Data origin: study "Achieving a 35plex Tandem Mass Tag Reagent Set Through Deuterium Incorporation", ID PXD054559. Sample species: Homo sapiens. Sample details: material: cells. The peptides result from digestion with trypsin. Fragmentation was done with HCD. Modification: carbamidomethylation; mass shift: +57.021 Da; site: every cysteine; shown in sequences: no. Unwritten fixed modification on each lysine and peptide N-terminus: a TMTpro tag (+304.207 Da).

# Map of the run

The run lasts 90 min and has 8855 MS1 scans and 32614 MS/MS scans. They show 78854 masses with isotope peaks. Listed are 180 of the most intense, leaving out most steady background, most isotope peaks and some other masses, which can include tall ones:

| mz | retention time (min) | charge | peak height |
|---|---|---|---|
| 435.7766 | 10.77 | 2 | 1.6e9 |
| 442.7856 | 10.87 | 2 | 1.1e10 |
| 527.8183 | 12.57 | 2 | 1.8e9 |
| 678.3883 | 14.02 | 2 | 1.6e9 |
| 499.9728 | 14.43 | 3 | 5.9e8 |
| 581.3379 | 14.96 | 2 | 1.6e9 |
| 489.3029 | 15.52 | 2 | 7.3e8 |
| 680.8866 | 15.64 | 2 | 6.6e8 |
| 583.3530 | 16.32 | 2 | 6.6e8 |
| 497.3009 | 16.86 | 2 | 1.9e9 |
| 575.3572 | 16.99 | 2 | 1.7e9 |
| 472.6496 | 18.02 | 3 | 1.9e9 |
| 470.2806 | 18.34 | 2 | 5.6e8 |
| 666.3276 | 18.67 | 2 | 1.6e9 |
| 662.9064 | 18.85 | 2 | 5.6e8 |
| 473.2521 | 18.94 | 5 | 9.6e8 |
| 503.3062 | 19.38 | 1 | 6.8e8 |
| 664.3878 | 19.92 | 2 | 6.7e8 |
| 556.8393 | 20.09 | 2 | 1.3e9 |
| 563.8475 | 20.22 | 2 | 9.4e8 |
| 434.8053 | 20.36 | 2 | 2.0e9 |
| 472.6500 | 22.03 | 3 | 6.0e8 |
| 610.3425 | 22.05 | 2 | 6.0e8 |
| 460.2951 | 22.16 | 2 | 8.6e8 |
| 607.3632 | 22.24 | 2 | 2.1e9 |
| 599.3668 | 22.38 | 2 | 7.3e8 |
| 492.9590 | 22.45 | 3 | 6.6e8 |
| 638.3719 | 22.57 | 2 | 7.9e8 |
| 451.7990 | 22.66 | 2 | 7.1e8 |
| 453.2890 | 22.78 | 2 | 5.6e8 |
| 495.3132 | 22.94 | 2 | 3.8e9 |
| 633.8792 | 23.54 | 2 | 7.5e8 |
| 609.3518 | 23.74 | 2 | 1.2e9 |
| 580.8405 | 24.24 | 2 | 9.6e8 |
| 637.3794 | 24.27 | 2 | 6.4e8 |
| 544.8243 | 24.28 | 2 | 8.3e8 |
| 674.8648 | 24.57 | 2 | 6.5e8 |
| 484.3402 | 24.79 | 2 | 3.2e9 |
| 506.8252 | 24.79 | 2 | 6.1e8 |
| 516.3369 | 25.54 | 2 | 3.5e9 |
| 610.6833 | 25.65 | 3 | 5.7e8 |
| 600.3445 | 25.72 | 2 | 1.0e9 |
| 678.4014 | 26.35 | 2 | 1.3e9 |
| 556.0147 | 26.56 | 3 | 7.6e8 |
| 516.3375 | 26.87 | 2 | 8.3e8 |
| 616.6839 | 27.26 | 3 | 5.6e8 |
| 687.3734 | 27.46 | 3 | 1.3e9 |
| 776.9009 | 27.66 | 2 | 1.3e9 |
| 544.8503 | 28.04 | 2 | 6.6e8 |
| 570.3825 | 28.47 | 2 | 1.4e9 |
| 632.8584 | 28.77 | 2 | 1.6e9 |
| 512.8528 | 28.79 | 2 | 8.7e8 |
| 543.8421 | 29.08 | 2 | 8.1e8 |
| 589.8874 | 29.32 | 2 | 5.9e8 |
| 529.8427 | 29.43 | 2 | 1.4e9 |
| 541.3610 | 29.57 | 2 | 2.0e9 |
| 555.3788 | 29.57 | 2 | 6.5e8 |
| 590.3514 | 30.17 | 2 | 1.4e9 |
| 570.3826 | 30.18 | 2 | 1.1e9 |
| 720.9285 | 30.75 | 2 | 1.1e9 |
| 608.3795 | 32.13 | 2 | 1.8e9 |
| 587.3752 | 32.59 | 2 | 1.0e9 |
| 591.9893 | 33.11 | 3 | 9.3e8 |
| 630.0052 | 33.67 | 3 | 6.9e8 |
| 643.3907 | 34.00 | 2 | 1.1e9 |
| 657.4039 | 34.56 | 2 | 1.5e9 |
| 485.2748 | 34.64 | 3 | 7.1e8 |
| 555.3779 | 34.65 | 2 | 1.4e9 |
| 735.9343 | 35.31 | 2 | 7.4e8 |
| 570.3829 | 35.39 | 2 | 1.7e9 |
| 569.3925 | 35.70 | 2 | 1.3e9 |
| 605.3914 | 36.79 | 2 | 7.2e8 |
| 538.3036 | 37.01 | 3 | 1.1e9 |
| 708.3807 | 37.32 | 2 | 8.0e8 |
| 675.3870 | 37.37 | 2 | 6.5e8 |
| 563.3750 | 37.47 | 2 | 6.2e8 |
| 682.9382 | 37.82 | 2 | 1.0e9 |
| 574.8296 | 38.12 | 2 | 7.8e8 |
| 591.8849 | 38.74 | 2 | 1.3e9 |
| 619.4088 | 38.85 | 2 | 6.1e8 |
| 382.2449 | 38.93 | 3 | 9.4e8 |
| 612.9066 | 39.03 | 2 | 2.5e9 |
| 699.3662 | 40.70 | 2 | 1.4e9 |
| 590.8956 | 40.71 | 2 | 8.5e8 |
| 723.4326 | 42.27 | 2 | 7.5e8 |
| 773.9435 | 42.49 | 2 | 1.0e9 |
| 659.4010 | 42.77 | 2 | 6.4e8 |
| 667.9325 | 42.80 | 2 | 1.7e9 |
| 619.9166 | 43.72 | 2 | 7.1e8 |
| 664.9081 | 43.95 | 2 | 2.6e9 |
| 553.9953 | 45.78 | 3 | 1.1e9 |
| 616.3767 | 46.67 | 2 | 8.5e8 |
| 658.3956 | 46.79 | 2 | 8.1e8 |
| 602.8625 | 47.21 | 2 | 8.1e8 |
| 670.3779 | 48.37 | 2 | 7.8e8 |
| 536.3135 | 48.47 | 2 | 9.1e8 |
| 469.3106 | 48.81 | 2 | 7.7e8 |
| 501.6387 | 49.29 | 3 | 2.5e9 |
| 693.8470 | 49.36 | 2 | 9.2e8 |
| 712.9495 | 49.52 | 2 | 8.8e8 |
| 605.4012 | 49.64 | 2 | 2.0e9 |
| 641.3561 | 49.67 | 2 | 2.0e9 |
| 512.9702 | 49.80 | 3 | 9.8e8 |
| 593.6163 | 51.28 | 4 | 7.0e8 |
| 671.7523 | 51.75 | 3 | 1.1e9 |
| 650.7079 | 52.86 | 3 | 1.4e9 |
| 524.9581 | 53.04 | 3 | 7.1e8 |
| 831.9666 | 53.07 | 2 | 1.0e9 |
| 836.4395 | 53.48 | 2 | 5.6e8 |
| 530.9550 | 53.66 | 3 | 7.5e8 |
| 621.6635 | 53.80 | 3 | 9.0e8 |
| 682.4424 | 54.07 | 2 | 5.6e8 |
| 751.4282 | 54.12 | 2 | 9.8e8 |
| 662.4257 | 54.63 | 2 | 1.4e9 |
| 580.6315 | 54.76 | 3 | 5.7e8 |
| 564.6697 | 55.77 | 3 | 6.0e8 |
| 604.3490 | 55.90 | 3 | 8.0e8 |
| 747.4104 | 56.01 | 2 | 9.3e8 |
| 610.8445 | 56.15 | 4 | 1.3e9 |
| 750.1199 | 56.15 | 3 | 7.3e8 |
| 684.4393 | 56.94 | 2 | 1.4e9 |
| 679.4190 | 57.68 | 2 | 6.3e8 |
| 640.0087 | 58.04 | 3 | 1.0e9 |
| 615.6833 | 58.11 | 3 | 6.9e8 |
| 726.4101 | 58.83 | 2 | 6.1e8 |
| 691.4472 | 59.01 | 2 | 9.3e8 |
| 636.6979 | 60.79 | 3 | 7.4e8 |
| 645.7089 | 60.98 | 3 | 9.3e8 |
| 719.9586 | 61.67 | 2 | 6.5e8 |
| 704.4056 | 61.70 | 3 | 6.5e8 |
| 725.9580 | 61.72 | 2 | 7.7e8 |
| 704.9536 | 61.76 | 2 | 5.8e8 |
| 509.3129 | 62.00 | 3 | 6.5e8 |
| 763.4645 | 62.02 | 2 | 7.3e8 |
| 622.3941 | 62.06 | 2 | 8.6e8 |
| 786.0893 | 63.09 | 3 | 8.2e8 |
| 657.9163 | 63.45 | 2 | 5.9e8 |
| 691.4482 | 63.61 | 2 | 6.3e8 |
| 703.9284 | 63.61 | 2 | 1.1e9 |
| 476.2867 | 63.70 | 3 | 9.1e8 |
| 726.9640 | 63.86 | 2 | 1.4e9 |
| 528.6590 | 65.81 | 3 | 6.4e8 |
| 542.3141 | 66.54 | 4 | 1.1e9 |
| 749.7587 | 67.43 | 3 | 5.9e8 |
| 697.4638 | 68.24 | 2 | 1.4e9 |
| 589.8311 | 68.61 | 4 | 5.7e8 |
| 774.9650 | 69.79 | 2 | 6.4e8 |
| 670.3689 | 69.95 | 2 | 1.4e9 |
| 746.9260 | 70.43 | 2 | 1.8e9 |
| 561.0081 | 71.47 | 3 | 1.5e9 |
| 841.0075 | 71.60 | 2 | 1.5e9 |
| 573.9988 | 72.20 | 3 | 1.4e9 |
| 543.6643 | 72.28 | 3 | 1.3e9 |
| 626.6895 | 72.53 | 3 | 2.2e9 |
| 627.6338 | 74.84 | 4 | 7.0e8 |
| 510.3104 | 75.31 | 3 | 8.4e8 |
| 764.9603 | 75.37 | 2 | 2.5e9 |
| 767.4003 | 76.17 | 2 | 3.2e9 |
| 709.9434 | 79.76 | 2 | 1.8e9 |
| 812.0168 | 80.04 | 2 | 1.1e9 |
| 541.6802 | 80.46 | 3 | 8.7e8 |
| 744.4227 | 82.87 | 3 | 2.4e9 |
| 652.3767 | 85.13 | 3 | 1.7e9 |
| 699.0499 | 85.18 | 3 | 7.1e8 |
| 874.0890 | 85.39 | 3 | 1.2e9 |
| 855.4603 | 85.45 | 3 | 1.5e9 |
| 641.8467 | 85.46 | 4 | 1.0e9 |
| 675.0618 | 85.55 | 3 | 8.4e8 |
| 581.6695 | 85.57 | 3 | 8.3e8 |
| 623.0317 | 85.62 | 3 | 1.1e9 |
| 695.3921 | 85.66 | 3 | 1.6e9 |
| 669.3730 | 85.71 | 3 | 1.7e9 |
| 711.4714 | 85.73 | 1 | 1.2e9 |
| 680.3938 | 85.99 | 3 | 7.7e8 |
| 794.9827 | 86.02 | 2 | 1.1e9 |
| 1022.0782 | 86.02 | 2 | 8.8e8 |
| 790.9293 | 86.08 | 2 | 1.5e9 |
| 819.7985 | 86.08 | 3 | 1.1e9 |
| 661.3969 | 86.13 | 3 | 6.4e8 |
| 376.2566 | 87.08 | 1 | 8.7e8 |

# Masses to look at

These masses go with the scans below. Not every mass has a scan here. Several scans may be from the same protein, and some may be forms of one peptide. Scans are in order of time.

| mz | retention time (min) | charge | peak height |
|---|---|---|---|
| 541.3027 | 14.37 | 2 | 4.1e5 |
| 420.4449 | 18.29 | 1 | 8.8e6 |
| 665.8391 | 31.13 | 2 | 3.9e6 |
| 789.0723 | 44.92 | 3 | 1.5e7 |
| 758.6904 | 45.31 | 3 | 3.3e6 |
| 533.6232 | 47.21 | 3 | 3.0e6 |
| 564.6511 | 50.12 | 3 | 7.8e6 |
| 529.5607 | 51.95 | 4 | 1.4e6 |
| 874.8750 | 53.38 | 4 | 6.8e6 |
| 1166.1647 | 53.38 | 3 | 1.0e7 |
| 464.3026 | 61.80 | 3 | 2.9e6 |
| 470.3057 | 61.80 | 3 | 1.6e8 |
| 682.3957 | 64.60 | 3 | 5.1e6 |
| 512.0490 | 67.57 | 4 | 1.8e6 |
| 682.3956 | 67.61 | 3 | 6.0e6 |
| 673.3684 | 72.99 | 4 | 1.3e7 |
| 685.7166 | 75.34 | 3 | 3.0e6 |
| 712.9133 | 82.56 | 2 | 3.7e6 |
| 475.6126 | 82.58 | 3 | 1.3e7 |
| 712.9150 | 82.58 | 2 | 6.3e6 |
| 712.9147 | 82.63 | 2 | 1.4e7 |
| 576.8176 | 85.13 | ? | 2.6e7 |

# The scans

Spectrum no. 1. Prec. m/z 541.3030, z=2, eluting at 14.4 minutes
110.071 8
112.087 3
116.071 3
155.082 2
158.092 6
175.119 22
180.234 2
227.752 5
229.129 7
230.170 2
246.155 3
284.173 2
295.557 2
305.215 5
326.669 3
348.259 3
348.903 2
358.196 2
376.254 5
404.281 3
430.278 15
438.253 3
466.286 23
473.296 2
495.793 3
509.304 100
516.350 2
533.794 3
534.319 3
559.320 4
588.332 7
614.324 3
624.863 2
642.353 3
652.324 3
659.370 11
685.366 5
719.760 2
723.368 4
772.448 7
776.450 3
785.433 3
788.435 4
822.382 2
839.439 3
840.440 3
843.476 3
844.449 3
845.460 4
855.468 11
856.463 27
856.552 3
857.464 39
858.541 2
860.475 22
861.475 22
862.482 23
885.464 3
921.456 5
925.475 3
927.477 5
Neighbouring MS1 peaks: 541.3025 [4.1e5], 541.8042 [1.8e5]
Peak assignments: 175.119 [y1], 246.155 [y2], 430.278 [y4], 559.320 [y5], 376.254 [b1], 652.324 [b3], 723.368 [b4], 158.092 [y1-17], 229.129 [y2-17], 642.353 [y6-64], 588.332 [b3-64], 659.370 [b4-64], 772.448 [b5-64], 348.259 [a1], 509.304 [precursor-64^2], 112.087 [imm. R-17], 305.215 [tag ion]
ID: AM(ox)EALAR
Est. probability: 90%
From: Probable ATP-dependent RNA helicase DDX46 (DDX46, Q7L014)

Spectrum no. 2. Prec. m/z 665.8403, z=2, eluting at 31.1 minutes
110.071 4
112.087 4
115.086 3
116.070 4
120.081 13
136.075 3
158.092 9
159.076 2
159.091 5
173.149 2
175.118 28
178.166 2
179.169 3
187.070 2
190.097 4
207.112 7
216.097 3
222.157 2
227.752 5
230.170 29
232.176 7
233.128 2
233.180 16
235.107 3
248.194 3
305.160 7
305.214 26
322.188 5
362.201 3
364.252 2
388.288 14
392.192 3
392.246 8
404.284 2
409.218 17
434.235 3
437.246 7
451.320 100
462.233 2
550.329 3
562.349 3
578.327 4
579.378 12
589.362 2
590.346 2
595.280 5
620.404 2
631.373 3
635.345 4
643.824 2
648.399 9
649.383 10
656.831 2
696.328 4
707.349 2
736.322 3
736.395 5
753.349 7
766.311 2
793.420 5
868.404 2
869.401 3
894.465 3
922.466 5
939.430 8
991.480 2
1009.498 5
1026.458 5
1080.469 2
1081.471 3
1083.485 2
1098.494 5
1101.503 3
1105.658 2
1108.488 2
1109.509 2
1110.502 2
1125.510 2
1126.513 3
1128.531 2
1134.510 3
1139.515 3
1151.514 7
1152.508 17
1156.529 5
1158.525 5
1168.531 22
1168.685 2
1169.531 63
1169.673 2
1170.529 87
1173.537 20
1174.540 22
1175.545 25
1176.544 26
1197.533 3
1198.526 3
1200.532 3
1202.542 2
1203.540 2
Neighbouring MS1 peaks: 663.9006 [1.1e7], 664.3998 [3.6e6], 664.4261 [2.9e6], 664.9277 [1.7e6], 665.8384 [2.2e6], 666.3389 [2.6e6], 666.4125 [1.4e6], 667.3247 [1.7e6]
Peak assignments: 175.118 [y1], 322.188 [y2], 409.218 [y3], 595.280 [y5], 696.328 [y6], 753.349 [y7], 939.430 [y8], 392.246 [b1], 578.327 [b2], 635.345 [b3], 736.395 [b4], 793.420 [b5], 922.466 [b6], 1009.498 [b7], 158.092 [y1-17], 305.160 [y2-17], 392.192 [y3-17], 736.322 [y7-17], 991.480 [b7-18], 364.252 [a1], 550.329 [a2], 894.465 [a6], 656.831 [precursor-18^2], 112.087 [imm. R-17], 120.081 [imm. F], 159.091 [imm. W], 305.214 [tag ion]
ID: SWGTGESFR
Est. probability: 99%
From: Lamin-B2 (LMNB2, Q03252)

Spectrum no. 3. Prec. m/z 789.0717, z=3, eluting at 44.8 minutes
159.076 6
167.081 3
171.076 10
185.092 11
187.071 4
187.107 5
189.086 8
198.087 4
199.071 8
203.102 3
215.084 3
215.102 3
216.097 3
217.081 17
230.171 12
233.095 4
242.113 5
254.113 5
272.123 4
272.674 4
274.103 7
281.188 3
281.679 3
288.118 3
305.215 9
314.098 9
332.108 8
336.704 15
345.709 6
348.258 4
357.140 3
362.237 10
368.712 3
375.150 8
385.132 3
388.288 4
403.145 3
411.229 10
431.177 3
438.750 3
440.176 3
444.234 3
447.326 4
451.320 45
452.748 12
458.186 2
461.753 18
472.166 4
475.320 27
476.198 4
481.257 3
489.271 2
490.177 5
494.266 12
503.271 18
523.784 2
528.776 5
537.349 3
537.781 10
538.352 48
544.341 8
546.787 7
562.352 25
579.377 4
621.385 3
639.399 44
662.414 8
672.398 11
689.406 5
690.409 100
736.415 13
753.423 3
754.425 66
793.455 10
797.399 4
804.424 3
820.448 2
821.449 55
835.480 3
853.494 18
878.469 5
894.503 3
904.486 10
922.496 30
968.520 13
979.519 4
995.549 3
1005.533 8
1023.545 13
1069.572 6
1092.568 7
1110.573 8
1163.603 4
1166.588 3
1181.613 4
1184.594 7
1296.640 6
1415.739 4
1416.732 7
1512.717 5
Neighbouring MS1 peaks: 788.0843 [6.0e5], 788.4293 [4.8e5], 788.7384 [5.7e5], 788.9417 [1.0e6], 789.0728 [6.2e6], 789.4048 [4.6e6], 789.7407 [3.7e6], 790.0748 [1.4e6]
Peak assignments: 451.320 [y1], 538.352 [y2], 639.399 [y3], 754.425 [y4], 853.494 [y5], 968.520 [y6], 1069.572 [y7], 1184.594 [y8], 362.237 [b1], 475.320 [b2], 562.352 [b3], 690.409 [b4], 821.449 [b5], 922.496 [b6], 1023.545 [b7], 1110.573 [b8], 1181.613 [b9], 1296.640 [b10], 1512.717 [b12], 621.385 [y3-18], 736.415 [y4-18], 368.712 [y4-18^2], 835.480 [y5-18], 1166.588 [y8-18], 544.341 [b3-18], 672.398 [b4-18], 804.424 [b5-17], 904.486 [b6-18], 1005.533 [b7-18], 1092.568 [b8-18], 1163.603 [b9-18], 447.326 [a2], 662.414 [a4], 793.455 [a5], 894.503 [a6], 995.549 [a7], 159.076 [internal SA], 171.076 [internal TS-18], 185.092 [internal TT-18], 187.071 [internal AD], 187.107 [internal DV-28], 189.086 [internal TS], 198.087 [internal SQ-18], 199.071 [internal DT-18], 203.102 [internal TT], 215.084 [internal MT-18], 215.102 [internal DV], 216.097 [internal SQ], 217.081 [internal DT], 233.095 [internal MT], 274.103 [internal SAD], 288.118 [internal ADT], 314.098 [internal DTD-18], 332.108 [internal DTD], 375.150 [internal TSAD], 403.145 [internal ADTD], 431.177 [internal DTDV], 305.215 [tag ion]
ID: GLSQMTTSADTDVDTSK
Est. probability: 99%
From: Beta-adducin (ADD2, P35612)

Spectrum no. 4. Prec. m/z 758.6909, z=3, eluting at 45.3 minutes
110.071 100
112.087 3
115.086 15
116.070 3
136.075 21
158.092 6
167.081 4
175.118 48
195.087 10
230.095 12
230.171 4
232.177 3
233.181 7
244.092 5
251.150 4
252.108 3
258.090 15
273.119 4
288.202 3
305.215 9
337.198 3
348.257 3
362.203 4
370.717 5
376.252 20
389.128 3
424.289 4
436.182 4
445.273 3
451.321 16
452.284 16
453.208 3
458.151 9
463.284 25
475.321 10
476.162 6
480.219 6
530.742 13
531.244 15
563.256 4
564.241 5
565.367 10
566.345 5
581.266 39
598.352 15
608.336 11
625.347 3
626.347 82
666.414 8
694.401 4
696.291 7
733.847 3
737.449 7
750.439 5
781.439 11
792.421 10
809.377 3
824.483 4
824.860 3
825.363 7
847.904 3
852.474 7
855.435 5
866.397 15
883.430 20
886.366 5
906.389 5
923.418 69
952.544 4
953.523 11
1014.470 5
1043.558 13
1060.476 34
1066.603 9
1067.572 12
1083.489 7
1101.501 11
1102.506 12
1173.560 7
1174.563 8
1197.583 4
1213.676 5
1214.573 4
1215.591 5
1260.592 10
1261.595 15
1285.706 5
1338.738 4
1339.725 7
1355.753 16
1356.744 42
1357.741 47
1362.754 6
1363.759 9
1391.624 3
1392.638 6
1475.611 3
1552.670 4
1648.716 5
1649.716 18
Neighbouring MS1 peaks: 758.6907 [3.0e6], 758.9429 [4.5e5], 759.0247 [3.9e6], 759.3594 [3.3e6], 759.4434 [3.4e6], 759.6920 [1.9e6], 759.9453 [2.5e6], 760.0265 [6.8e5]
Peak assignments: 175.118 [y1], 453.208 [y3], 581.266 [y4], 696.291 [y5], 809.377 [y6], 866.397 [y7], 923.418 [y8], 1060.476 [y9], 530.742 [y9^2], 1173.560 [y10], 1260.592 [y11], 1391.624 [y12], 1648.716 [y14], 824.860 [y14^2], 906.389 [y15^2], 376.252 [b1], 463.284 [b2], 626.347 [b3], 883.430 [b5], 1014.470 [b6], 1101.501 [b7], 1214.573 [b8], 158.092 [y1-17], 273.119 [y2-17], 436.182 [y3-17], 563.256 [y4-18], 564.241 [y4-17], 445.273 [b2-18], 608.336 [b3-18], 1083.489 [b7-18], 348.257 [a1], 598.352 [a3], 855.435 [a5], 195.087 [internal HG], 230.095 [internal PC-28], 244.092 [internal DQ], 251.150 [internal LH], 252.108 [internal HGG], 258.090 [internal PC], 389.128 [internal PCM], 476.162 [internal PCMS], 110.071 [imm. H], 112.087 [imm. R-17], 136.075 [imm. Y], 305.215 [tag ion], 531.244 [y9^2 isotope], 1102.506 [b7 isotope], 1174.563 [y10 isotope], 1392.638 [y12 isotope]
ID: ASYPCMSLHGGIDQYDR
Est. probability: 99%
From: Probable ATP-dependent RNA helicase DDX46 (DDX46, Q7L014)

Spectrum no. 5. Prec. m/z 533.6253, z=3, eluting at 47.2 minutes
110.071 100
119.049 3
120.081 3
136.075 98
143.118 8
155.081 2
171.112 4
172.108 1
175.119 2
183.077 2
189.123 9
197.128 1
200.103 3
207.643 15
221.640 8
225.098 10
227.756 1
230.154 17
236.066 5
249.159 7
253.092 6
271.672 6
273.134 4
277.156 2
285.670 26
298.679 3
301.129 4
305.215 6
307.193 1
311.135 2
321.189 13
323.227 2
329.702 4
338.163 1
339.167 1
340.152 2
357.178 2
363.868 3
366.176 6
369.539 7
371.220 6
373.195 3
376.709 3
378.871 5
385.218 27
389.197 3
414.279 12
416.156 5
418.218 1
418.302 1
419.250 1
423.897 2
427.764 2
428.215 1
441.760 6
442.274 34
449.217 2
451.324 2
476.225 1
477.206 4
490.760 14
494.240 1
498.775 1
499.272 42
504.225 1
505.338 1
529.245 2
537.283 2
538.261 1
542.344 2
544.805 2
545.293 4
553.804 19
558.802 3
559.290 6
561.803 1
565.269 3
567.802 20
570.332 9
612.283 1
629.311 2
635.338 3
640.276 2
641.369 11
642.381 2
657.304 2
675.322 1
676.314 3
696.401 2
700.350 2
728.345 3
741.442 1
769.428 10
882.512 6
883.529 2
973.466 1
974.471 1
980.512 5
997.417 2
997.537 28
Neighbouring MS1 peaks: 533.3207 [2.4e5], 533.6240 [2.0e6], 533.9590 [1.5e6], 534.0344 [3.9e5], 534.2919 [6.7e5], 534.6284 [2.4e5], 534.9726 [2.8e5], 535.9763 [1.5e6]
Peak assignments: 189.123 [y2], 442.274 [b1], 221.640 [b1^2], 570.332 [b2], 285.670 [b2^2], 641.369 [b3], 321.189 [b3^2], 769.428 [b4], 385.218 [b4^2], 882.512 [b5], 441.760 [b5^2], 997.537 [b6], 499.272 [b6^2], 567.802 [b7^2], 171.112 [y2-18], 277.156 [b2-17^2], 980.512 [b6-17], 490.760 [b6-17^2], 558.802 [b7-18^2], 559.290 [b7-17^2], 414.279 [a1], 172.108 [internal QA-28], 200.103 [internal QA], 225.098 [internal DH-28], 253.092 [internal DH], 273.134 [internal HY-28], 301.129 [internal HY], 357.178 [internal QID], 366.176 [internal IDH], 416.156 [internal DHY], 428.215 [internal AQID], 494.240 [internal QIDH], 529.245 [internal IDHY], 110.071 [imm. H], 136.075 [imm. Y], 305.215 [tag ion]
ID: HQAQIDHYLGL
Est. probability: 99%
From: Reticulon-4 (RTN4, Q9NQC3)

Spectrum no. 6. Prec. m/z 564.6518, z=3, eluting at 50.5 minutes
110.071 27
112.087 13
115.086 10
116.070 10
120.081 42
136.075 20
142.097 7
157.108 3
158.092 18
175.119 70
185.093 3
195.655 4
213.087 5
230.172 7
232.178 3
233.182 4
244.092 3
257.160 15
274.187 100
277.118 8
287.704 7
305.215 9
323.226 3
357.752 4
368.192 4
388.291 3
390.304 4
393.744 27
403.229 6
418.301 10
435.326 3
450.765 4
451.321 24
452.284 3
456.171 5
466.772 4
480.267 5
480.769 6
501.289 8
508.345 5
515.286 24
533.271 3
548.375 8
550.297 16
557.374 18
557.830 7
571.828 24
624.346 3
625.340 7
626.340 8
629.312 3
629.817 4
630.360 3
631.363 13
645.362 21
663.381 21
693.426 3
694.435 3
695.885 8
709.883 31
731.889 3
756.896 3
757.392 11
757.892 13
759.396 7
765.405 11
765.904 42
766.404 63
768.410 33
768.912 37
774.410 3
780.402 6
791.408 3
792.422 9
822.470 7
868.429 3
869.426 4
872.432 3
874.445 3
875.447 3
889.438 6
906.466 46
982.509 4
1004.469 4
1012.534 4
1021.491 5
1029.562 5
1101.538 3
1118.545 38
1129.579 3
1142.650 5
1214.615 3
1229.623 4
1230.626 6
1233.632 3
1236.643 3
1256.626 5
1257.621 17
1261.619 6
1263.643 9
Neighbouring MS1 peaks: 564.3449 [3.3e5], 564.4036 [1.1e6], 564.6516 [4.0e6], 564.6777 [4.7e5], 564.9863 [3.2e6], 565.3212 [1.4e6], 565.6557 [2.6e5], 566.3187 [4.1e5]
Peak assignments: 175.119 [y1], 274.187 [y2], 403.229 [y3], 550.297 [y4], 663.381 [y5], 792.422 [y6], 906.466 [y7], 1021.491 [y8], 1118.545 [y9], 418.301 [b1], 287.704 [b2^2], 393.744 [b4^2], 450.765 [b5^2], 1029.562 [b6], 515.286 [b6^2], 1142.650 [b7], 571.828 [b7^2], 645.362 [b8^2], 709.883 [b9^2], 157.108 [y1-18], 158.092 [y1-17], 257.160 [y2-17], 533.271 [y4-17], 774.410 [y6-18], 889.438 [y7-17], 1004.469 [y8-17], 1256.626 [y10-18], 1257.621 [y10-17], 629.312 [y10-17^2], 557.374 [b2-17], 1012.534 [b6-17], 390.304 [a1], 185.093 [internal PD-28], 213.087 [internal PD], 244.092 [internal NE], 277.118 [internal FE], 456.171 [internal PDNE], 112.087 [imm. R-17], 120.081 [imm. F], 305.215 [tag ion], 629.817 [y10-17^2 isotope]
ID: IRPDNELFEVR
Est. probability: 99%
From: Golgin subfamily A member 1 (GOLGA1, Q92805)

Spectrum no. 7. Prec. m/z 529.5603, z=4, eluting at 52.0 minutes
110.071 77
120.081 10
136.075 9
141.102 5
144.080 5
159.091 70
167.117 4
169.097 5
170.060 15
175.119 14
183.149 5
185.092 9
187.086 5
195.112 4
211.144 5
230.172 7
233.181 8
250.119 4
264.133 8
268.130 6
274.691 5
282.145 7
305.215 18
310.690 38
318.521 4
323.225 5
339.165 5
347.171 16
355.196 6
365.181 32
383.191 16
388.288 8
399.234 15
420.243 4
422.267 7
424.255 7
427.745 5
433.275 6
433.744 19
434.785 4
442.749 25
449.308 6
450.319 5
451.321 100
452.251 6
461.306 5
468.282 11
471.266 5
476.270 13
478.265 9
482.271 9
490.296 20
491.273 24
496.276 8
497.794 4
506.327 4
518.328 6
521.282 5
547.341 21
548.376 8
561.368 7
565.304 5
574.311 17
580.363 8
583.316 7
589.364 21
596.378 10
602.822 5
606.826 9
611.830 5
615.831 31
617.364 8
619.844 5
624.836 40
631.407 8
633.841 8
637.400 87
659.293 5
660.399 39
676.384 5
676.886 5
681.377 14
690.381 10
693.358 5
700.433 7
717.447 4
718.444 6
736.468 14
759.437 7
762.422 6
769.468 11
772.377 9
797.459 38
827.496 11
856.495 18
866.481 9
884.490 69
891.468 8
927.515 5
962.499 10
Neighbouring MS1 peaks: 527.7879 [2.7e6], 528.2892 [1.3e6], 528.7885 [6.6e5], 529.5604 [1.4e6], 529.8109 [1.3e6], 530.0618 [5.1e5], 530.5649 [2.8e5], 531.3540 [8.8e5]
Peak assignments: 451.321 [y1], 637.400 [y2], 736.468 [y3], 433.275 [b2], 490.296 [b3], 589.364 [b4], 660.399 [b5], 797.459 [b6], 399.234 [b6^2], 884.490 [b7], 442.749 [b7^2], 491.273 [b8^2], 583.316 [b10^2], 633.841 [b11^2], 690.381 [b12^2], 310.690 [y2-17^2], 866.481 [b7-18], 433.744 [b7-18^2], 482.271 [b8-18^2], 574.311 [b10-18^2], 624.836 [b11-18^2], 681.377 [b12-18^2], 561.368 [a4], 769.468 [a6], 856.495 [a7], 167.117 [internal PP-28], 185.092 [internal SP], 195.112 [internal PP], 264.133 [internal SPP-18], 282.145 [internal SPP], 383.191 [internal PPST], 496.276 [internal PPSTL], 110.071 [imm. H], 159.091 [imm. W], 305.215 [tag ion]
ID: GAGVAHSPPSTLVWK
Est. probability: 99%
From: Lamin-B2 (LMNB2, Q03252)

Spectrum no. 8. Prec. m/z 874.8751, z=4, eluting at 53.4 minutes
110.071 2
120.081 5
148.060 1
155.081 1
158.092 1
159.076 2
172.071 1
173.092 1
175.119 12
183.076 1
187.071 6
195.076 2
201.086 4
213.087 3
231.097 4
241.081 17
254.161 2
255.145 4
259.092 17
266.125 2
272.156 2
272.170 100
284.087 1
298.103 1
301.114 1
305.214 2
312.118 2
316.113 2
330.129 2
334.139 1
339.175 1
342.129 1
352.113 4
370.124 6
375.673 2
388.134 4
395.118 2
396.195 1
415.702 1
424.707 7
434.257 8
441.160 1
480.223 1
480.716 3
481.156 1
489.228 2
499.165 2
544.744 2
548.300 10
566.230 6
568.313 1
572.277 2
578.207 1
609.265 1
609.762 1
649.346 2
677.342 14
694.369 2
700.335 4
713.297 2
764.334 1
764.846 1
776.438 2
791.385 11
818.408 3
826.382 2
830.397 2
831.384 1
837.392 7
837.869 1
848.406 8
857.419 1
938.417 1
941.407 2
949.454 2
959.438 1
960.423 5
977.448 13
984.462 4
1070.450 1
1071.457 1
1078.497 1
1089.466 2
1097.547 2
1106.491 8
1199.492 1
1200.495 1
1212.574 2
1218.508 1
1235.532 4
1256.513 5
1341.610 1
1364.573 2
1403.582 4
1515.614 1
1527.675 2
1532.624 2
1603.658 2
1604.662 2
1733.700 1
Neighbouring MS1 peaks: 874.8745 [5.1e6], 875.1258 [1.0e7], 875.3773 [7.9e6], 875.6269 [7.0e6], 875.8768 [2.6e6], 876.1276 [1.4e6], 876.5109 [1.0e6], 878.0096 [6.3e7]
Peak assignments: 175.119 [y1], 272.170 [y2], 572.277 [y5], 700.335 [y6], 837.392 [y7], 984.462 [y8], 1097.547 [y9], 1212.574 [y10], 1341.610 [y11], 1527.675 [y13], 837.869 [y14^2], 434.257 [b1], 548.300 [b2], 677.342 [b3], 791.385 [b4], 848.406 [b5], 977.448 [b6], 1106.491 [b7], 1235.532 [b8], 1364.573 [b9], 158.092 [y1-17], 254.161 [y2-18], 255.145 [y2-17], 830.397 [b5-18], 831.384 [b5-17], 959.438 [b6-18], 960.423 [b6-17], 1089.466 [b7-17], 1218.508 [b8-17], 1604.662 [b11-18], 649.346 [a3], 949.454 [a6], 1078.497 [a7], 159.076 [internal GE-28], 172.071 [internal NG], 173.092 [internal EA-28], 183.076 [internal EA-18], 187.071 [internal GE], 201.086 [internal EA], 213.087 [internal DP], 231.097 [internal EE-28], 241.081 [internal EE-18], 259.092 [internal EE], 266.125 [internal HQ], 298.103 [internal GEE-18], 301.114 [internal ENG], 312.118 [internal EEA-18], 316.113 [internal GEE], 330.129 [internal EEA], 334.139 [internal EFG], 370.124 [internal EEE-18], 388.134 [internal EEE], 110.071 [imm. H], 120.081 [imm. F], 305.214 [tag ion]
ID: ENENGEEEEEEAEFGEEDLFHQQGDPR
Est. probability: 99%
From: Lamin-B2 (LMNB2, Q03252)

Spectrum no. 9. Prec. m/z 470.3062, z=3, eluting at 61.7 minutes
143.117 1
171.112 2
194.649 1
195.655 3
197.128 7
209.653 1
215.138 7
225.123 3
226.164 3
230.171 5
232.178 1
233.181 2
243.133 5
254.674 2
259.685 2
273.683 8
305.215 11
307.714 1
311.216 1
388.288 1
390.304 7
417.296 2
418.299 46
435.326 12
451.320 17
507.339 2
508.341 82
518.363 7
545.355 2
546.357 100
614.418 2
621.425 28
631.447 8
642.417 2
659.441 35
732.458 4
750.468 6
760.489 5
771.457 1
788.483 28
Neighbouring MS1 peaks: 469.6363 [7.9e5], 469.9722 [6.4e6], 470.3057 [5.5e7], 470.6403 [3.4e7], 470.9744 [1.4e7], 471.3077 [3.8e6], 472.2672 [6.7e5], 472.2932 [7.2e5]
Peak assignments: 451.320 [y1], 226.164 [y1^2], 508.341 [y2], 254.674 [y2^2], 621.425 [y3], 311.216 [y3^2], 750.468 [y4], 418.299 [b1], 546.357 [b2], 659.441 [b3], 788.483 [b4], 732.458 [y4-18], 642.417 [b3-17], 771.457 [b4-17], 390.304 [a1], 518.363 [a2], 631.447 [a3], 760.489 [a4], 143.117 [internal LG-28], 171.112 [internal LG], 215.138 [internal IE-28], 225.123 [internal IE-18], 243.133 [internal IE], 305.215 [tag ion]
ID: LQIELGK
Est. probability: 50%
Could also be: LQIEIGK (confidence 50%)
From: Lamin-B2 (LMNB2, Q03252) (or a close relative)

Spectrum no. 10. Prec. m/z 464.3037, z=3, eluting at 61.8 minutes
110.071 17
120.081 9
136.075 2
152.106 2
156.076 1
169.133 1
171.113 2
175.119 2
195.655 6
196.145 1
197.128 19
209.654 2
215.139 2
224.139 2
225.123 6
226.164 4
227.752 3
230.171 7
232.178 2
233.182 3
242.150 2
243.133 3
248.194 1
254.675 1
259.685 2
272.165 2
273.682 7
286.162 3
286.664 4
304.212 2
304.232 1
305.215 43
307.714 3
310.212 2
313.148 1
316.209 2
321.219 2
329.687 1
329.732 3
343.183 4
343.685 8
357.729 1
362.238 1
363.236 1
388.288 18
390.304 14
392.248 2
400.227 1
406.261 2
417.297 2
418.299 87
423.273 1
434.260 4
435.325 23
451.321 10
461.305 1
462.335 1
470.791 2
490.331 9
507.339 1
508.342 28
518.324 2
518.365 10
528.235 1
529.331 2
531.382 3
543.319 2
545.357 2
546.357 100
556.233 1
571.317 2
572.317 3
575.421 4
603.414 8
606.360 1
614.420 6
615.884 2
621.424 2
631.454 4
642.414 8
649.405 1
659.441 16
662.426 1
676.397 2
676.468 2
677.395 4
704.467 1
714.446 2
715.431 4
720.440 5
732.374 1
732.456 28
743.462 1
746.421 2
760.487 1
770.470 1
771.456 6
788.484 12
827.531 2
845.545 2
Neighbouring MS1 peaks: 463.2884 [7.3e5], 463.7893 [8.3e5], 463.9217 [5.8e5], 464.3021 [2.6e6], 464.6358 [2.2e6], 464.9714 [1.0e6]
Peak assignments: 451.321 [y1], 226.164 [y1^2], 508.342 [y2], 254.675 [y2^2], 621.424 [y3], 732.456 [y4], 845.545 [y5], 423.273 [y5^2], 418.299 [b1], 546.357 [b2], 659.441 [b3], 770.470 [b4], 490.331 [y2-18], 603.414 [y3-18], 714.446 [y4-18], 715.431 [y4-17], 357.729 [y4-18^2], 827.531 [y5-18], 529.331 [b2-17], 642.414 [b3-17], 390.304 [a1], 518.365 [a2], 631.454 [a3], 171.113 [internal LG], 197.128 [internal IE(-h2o)-28], 225.123 [internal IE(-h2o)], 242.150 [internal QI], 305.215 [tag ion]
ID: LQIE(-h2o)LGK
Est. probability: 45%
Could also be: LQIE(-h2o)IGK (confidence 25%)
From: Lamin-B2 (LMNB2, Q03252) (or a close relative), if the peptide is right

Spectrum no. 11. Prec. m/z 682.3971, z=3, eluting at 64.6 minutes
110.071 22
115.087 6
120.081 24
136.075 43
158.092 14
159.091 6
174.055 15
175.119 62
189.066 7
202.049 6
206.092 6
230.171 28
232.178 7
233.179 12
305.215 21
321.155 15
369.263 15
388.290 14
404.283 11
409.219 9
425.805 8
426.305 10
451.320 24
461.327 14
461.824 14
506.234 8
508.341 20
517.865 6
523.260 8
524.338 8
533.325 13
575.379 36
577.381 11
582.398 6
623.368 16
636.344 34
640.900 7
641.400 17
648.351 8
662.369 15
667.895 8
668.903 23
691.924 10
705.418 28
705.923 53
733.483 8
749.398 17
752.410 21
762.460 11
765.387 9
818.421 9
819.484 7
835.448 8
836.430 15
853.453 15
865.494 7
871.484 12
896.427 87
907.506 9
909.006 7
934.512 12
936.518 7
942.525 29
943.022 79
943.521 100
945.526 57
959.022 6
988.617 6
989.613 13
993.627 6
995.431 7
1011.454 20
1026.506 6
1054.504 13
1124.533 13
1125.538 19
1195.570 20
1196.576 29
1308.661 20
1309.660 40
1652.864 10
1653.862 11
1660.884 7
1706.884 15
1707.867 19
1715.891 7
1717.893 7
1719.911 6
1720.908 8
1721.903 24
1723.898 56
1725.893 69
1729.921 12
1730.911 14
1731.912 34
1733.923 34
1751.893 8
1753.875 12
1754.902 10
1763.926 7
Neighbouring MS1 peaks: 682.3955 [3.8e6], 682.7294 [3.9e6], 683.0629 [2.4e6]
Peak assignments: 175.119 [y1], 409.219 [y3], 523.260 [y4], 636.344 [y5], 765.387 [y6], 896.427 [y7], 1011.454 [y8], 506.234 [y8^2], 1124.533 [y9], 1195.570 [y10], 1308.661 [y11], 369.263 [b1^2], 425.805 [b2^2], 461.327 [b3^2], 517.865 [b4^2], 575.379 [b5^2], 640.900 [b6^2], 705.418 [b7^2], 158.092 [y1-17], 321.155 [y2-17], 136.075 [imm. Y], 305.215 [tag ion], 461.824 [b3^2 isotope], 1196.576 [y10 isotope]
ID: KLALDMEINAYR
Est. probability: 99%
From: Lamin-B2 (LMNB2, Q03252)

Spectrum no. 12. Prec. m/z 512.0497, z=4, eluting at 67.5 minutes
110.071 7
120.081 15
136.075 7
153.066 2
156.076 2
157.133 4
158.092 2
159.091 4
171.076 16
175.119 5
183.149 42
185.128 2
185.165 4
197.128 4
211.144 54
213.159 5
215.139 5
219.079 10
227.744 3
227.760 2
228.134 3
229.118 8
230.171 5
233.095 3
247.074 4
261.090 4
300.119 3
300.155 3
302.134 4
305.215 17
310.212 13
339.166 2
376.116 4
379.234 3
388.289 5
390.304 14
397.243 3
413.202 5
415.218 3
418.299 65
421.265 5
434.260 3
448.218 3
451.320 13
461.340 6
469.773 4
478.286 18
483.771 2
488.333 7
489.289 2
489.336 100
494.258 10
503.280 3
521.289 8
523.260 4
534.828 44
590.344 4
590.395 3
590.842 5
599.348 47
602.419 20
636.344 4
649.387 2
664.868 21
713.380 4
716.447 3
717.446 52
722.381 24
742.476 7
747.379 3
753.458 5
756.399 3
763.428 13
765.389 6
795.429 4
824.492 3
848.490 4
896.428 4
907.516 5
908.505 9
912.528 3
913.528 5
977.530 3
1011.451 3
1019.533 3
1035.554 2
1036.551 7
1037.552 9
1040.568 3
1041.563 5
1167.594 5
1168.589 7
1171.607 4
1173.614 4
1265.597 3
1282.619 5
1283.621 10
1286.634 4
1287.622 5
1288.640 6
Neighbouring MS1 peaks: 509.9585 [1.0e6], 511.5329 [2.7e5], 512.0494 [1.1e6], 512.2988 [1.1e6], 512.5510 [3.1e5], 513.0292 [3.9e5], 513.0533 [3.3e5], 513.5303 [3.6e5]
Peak assignments: 451.320 [y1], 421.265 [y4^2], 478.286 [y5^2], 534.828 [y6^2], 599.348 [y7^2], 664.868 [y8^2], 722.381 [y9^2], 418.299 [b1], 489.336 [b2], 602.419 [b3], 717.446 [b4], 848.490 [b5], 977.530 [b6], 590.395 [y2-17], 753.458 [y3-17], 824.492 [y4-17], 469.773 [y5-17^2], 590.344 [y7-18^2], 713.380 [y9-18^2], 390.304 [a1], 461.340 [a2], 157.133 [internal AL-28], 185.128 [internal AL], 219.079 [internal DM-28], 228.134 [internal IN], 229.118 [internal LD], 233.095 [internal ME-28], 247.074 [internal DM], 261.090 [internal ME], 300.155 [internal ALD], 376.116 [internal DME], 136.075 [imm. Y], 305.215 [tag ion], 590.842 [y7-18^2 isotope]
ID: LALDMEINAYRK
Est. probability: 99%
From: Lamin-B2 (LMNB2, Q03252)

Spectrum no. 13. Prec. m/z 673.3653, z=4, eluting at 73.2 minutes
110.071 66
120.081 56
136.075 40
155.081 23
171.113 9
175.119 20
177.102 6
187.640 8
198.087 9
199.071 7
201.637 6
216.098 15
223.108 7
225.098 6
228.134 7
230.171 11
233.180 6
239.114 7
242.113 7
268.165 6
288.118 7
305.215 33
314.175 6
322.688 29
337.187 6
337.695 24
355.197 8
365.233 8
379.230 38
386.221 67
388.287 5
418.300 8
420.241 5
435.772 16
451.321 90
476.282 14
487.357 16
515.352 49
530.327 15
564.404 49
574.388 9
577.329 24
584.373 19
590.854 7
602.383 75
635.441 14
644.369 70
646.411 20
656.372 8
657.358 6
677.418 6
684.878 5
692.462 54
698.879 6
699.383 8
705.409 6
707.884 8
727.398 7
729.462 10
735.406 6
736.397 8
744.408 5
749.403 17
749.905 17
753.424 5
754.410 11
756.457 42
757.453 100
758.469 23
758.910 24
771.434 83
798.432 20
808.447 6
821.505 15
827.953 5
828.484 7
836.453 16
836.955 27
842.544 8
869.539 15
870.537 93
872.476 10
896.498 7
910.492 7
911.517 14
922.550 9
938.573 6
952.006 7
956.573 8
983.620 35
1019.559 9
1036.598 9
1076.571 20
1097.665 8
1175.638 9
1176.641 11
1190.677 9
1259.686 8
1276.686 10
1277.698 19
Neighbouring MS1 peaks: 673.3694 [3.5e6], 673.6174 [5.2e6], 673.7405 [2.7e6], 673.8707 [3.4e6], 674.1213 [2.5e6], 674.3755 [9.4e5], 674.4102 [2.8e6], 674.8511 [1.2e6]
Peak assignments: 175.119 [y1], 476.282 [y4], 577.329 [y5], 337.695 [y6^2], 771.434 [y7], 386.221 [y7^2], 872.476 [y8], 1019.559 [y9], 1076.571 [y10], 1175.638 [y11], 1276.686 [y12], 515.352 [b2], 602.383 [b3], 756.457 [b5], 869.539 [b6], 956.573 [b7], 1190.677 [b9], 1277.698 [b10], 707.884 [b11^2], 836.453 [b14^2], 656.372 [y6-18], 657.358 [y6-17], 753.424 [y7-18], 754.410 [y7-17], 584.373 [b3-18], 1259.686 [b10-18], 698.879 [b11-18^2], 749.403 [b12-18^2], 487.357 [a2], 574.388 [a3], 155.081 [internal PG], 171.113 [internal GL], 225.098 [internal SH], 239.114 [internal HT], 242.113 [internal SPG], 268.165 [internal PGL], 355.197 [internal ISPG], 110.071 [imm. H], 120.081 [imm. F], 136.075 [imm. Y], 305.215 [tag ion], 699.383 [b11-18^2 isotope], 749.905 [b12-18^2 isotope], 836.955 [b14^2 isotope], 1176.641 [y11 isotope]
ID: PISPGLSYASHTVGFTPPTSLTR
Est. probability: 99%
From: Coiled-coil domain-containing protein 6 (CCDC6, Q16204)

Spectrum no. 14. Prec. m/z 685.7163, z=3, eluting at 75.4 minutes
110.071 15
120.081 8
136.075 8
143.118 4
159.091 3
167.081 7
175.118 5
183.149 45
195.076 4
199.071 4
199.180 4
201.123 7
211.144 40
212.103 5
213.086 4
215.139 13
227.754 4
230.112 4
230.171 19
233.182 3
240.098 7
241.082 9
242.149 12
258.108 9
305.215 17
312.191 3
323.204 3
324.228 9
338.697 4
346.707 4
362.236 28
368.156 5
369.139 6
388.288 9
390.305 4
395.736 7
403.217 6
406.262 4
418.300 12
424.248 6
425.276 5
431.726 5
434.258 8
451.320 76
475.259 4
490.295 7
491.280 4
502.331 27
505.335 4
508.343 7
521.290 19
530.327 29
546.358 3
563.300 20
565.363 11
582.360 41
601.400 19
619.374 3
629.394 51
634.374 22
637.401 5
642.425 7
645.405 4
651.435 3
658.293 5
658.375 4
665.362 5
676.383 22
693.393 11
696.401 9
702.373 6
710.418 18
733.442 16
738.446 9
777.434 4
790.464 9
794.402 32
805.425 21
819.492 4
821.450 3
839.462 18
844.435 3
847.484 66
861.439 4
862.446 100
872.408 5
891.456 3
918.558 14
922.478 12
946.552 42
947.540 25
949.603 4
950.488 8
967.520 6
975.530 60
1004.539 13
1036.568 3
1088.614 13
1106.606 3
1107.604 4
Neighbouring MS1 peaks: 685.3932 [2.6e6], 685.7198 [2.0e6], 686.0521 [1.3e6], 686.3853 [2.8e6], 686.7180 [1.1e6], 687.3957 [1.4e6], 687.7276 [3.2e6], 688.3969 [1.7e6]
Peak assignments: 451.320 [y1], 582.360 [y2], 710.418 [y3], 839.462 [y4], 967.520 [y5], 434.258 [b1], 563.300 [b2], 676.383 [b3], 805.425 [b4], 862.446 [b5], 975.530 [b6], 1088.614 [b7], 693.393 [y3-17], 821.450 [y4-18], 950.488 [y5-17], 475.259 [y5-18^2], 658.375 [b3-18], 844.435 [b5-18], 406.262 [a1], 777.434 [a4], 947.540 [a6], 305.215 [tag ion]
ID: EELEGLIQEQMK
Est. probability: 99%
From: Beta-adducin (ADD2, P35612)

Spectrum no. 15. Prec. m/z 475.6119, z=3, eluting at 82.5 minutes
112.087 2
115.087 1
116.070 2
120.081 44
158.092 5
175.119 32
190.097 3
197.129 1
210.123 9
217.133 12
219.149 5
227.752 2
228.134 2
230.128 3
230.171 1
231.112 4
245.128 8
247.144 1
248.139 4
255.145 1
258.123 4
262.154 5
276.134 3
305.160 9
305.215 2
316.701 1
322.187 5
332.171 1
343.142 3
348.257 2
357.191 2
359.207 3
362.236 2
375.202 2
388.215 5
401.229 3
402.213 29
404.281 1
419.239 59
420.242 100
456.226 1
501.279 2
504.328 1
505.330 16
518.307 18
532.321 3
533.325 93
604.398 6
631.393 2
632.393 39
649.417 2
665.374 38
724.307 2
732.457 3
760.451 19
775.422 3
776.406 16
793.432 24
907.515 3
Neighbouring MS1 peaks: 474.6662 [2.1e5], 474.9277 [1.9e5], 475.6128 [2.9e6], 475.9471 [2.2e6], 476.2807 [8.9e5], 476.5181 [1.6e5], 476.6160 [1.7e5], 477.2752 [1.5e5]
Peak assignments: 175.119 [y1], 322.187 [y2], 419.239 [y3], 210.123 [y3^2], 518.307 [y4], 665.374 [y5], 793.432 [y6], 420.242 [b1], 533.325 [b2], 632.393 [b3], 760.451 [b4], 907.515 [b5], 158.092 [y1-17], 305.160 [y2-17], 401.229 [y3-18], 402.213 [y3-17], 501.279 [y4-17], 776.406 [y6-17], 505.330 [a2], 604.398 [a3], 732.457 [a4], 197.129 [internal VP], 217.133 [internal PF-28], 219.149 [internal FV-28], 228.134 [internal VQ], 245.128 [internal PF], 247.144 [internal FV], 248.139 [internal QF-28], 276.134 [internal QF], 375.202 [internal VQF], 112.087 [imm. R-17], 120.081 [imm. F], 305.215 [tag ion]
ID: DIVQFVPFR
Est. probability: 99%
From: Copine-3 (CPNE3, O75131) (or a close relative)

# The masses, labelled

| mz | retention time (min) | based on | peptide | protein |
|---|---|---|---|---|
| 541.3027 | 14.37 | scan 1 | AM(ox)EALAR | DDX46 |
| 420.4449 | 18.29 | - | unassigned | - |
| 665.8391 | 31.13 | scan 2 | SWGTGESFR | LMNB2 |
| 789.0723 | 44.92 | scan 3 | GLSQMTTSADTDVDTSK | ADD2 |
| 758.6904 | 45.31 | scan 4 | ASYPCMSLHGGIDQYDR | DDX46 |
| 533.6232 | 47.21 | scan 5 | HQAQIDHYLGL | RTN4 |
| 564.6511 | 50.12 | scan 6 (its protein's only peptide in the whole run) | IRPDNELFEVR | GOLGA1 (rests on one peptide) |
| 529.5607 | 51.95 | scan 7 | GAGVAHSPPSTLVWK | LMNB2 |
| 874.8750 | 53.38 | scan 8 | ENENGEEEEEEAEFGEEDLFHQQGDPR | LMNB2 |
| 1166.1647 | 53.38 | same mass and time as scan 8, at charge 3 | ENENGEEEEEEAEFGEEDLFHQQGDPR | LMNB2 |
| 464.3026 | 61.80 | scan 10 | LQIE(-h2o)LGK (only a guess) | LMNB2 (or a close relative), if the peptide is right |
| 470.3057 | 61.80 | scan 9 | LQIELGK (I or L uncertain) | LMNB2 (or a close relative) |
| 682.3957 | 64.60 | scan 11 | KLALDMEINAYR | LMNB2 |
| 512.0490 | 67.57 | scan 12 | LALDMEINAYRK | LMNB2 |
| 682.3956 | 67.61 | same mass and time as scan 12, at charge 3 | LALDMEINAYRK | LMNB2 |
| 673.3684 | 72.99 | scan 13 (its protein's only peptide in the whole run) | PISPGLSYASHTVGFTPPTSLTR | CCDC6 (rests on one peptide) |
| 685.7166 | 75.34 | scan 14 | EELEGLIQEQMK | ADD2 |
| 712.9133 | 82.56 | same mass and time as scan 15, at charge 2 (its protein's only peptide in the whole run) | DIVQFVPFR | CPNE3 (or a close relative) (rests on one peptide) |
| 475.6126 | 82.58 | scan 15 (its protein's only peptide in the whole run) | DIVQFVPFR | CPNE3 (or a close relative) (rests on one peptide) |
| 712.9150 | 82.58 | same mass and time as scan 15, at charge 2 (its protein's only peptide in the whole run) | DIVQFVPFR | CPNE3 (or a close relative) (rests on one peptide) |
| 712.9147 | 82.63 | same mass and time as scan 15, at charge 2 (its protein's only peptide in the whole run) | DIVQFVPFR | CPNE3 (or a close relative) (rests on one peptide) |
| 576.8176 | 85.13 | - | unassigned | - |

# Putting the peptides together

- Scans 1 and 4: 2 peptides of Probable ATP-dependent RNA helicase DDX46 (DDX46, Q7L014). These scans cover residues 566-572 and 642-658 of its 1031 residues.
- Scans 2, 7, 8, 9, 11 and 12: 6 peptides of Lamin-B2 (LMNB2, Q03252). These scans cover residues 117-123, 381-393, 535-549, 553-561 and 585-611 of its 620 residues. 1 of the peptides could also come from a close relative. Scan 10 may belong here too.
- Scans 3 and 14: 2 peptides of Beta-adducin (ADD2, P35612). These scans cover residues 65-76 and 665-681 of its 726 residues.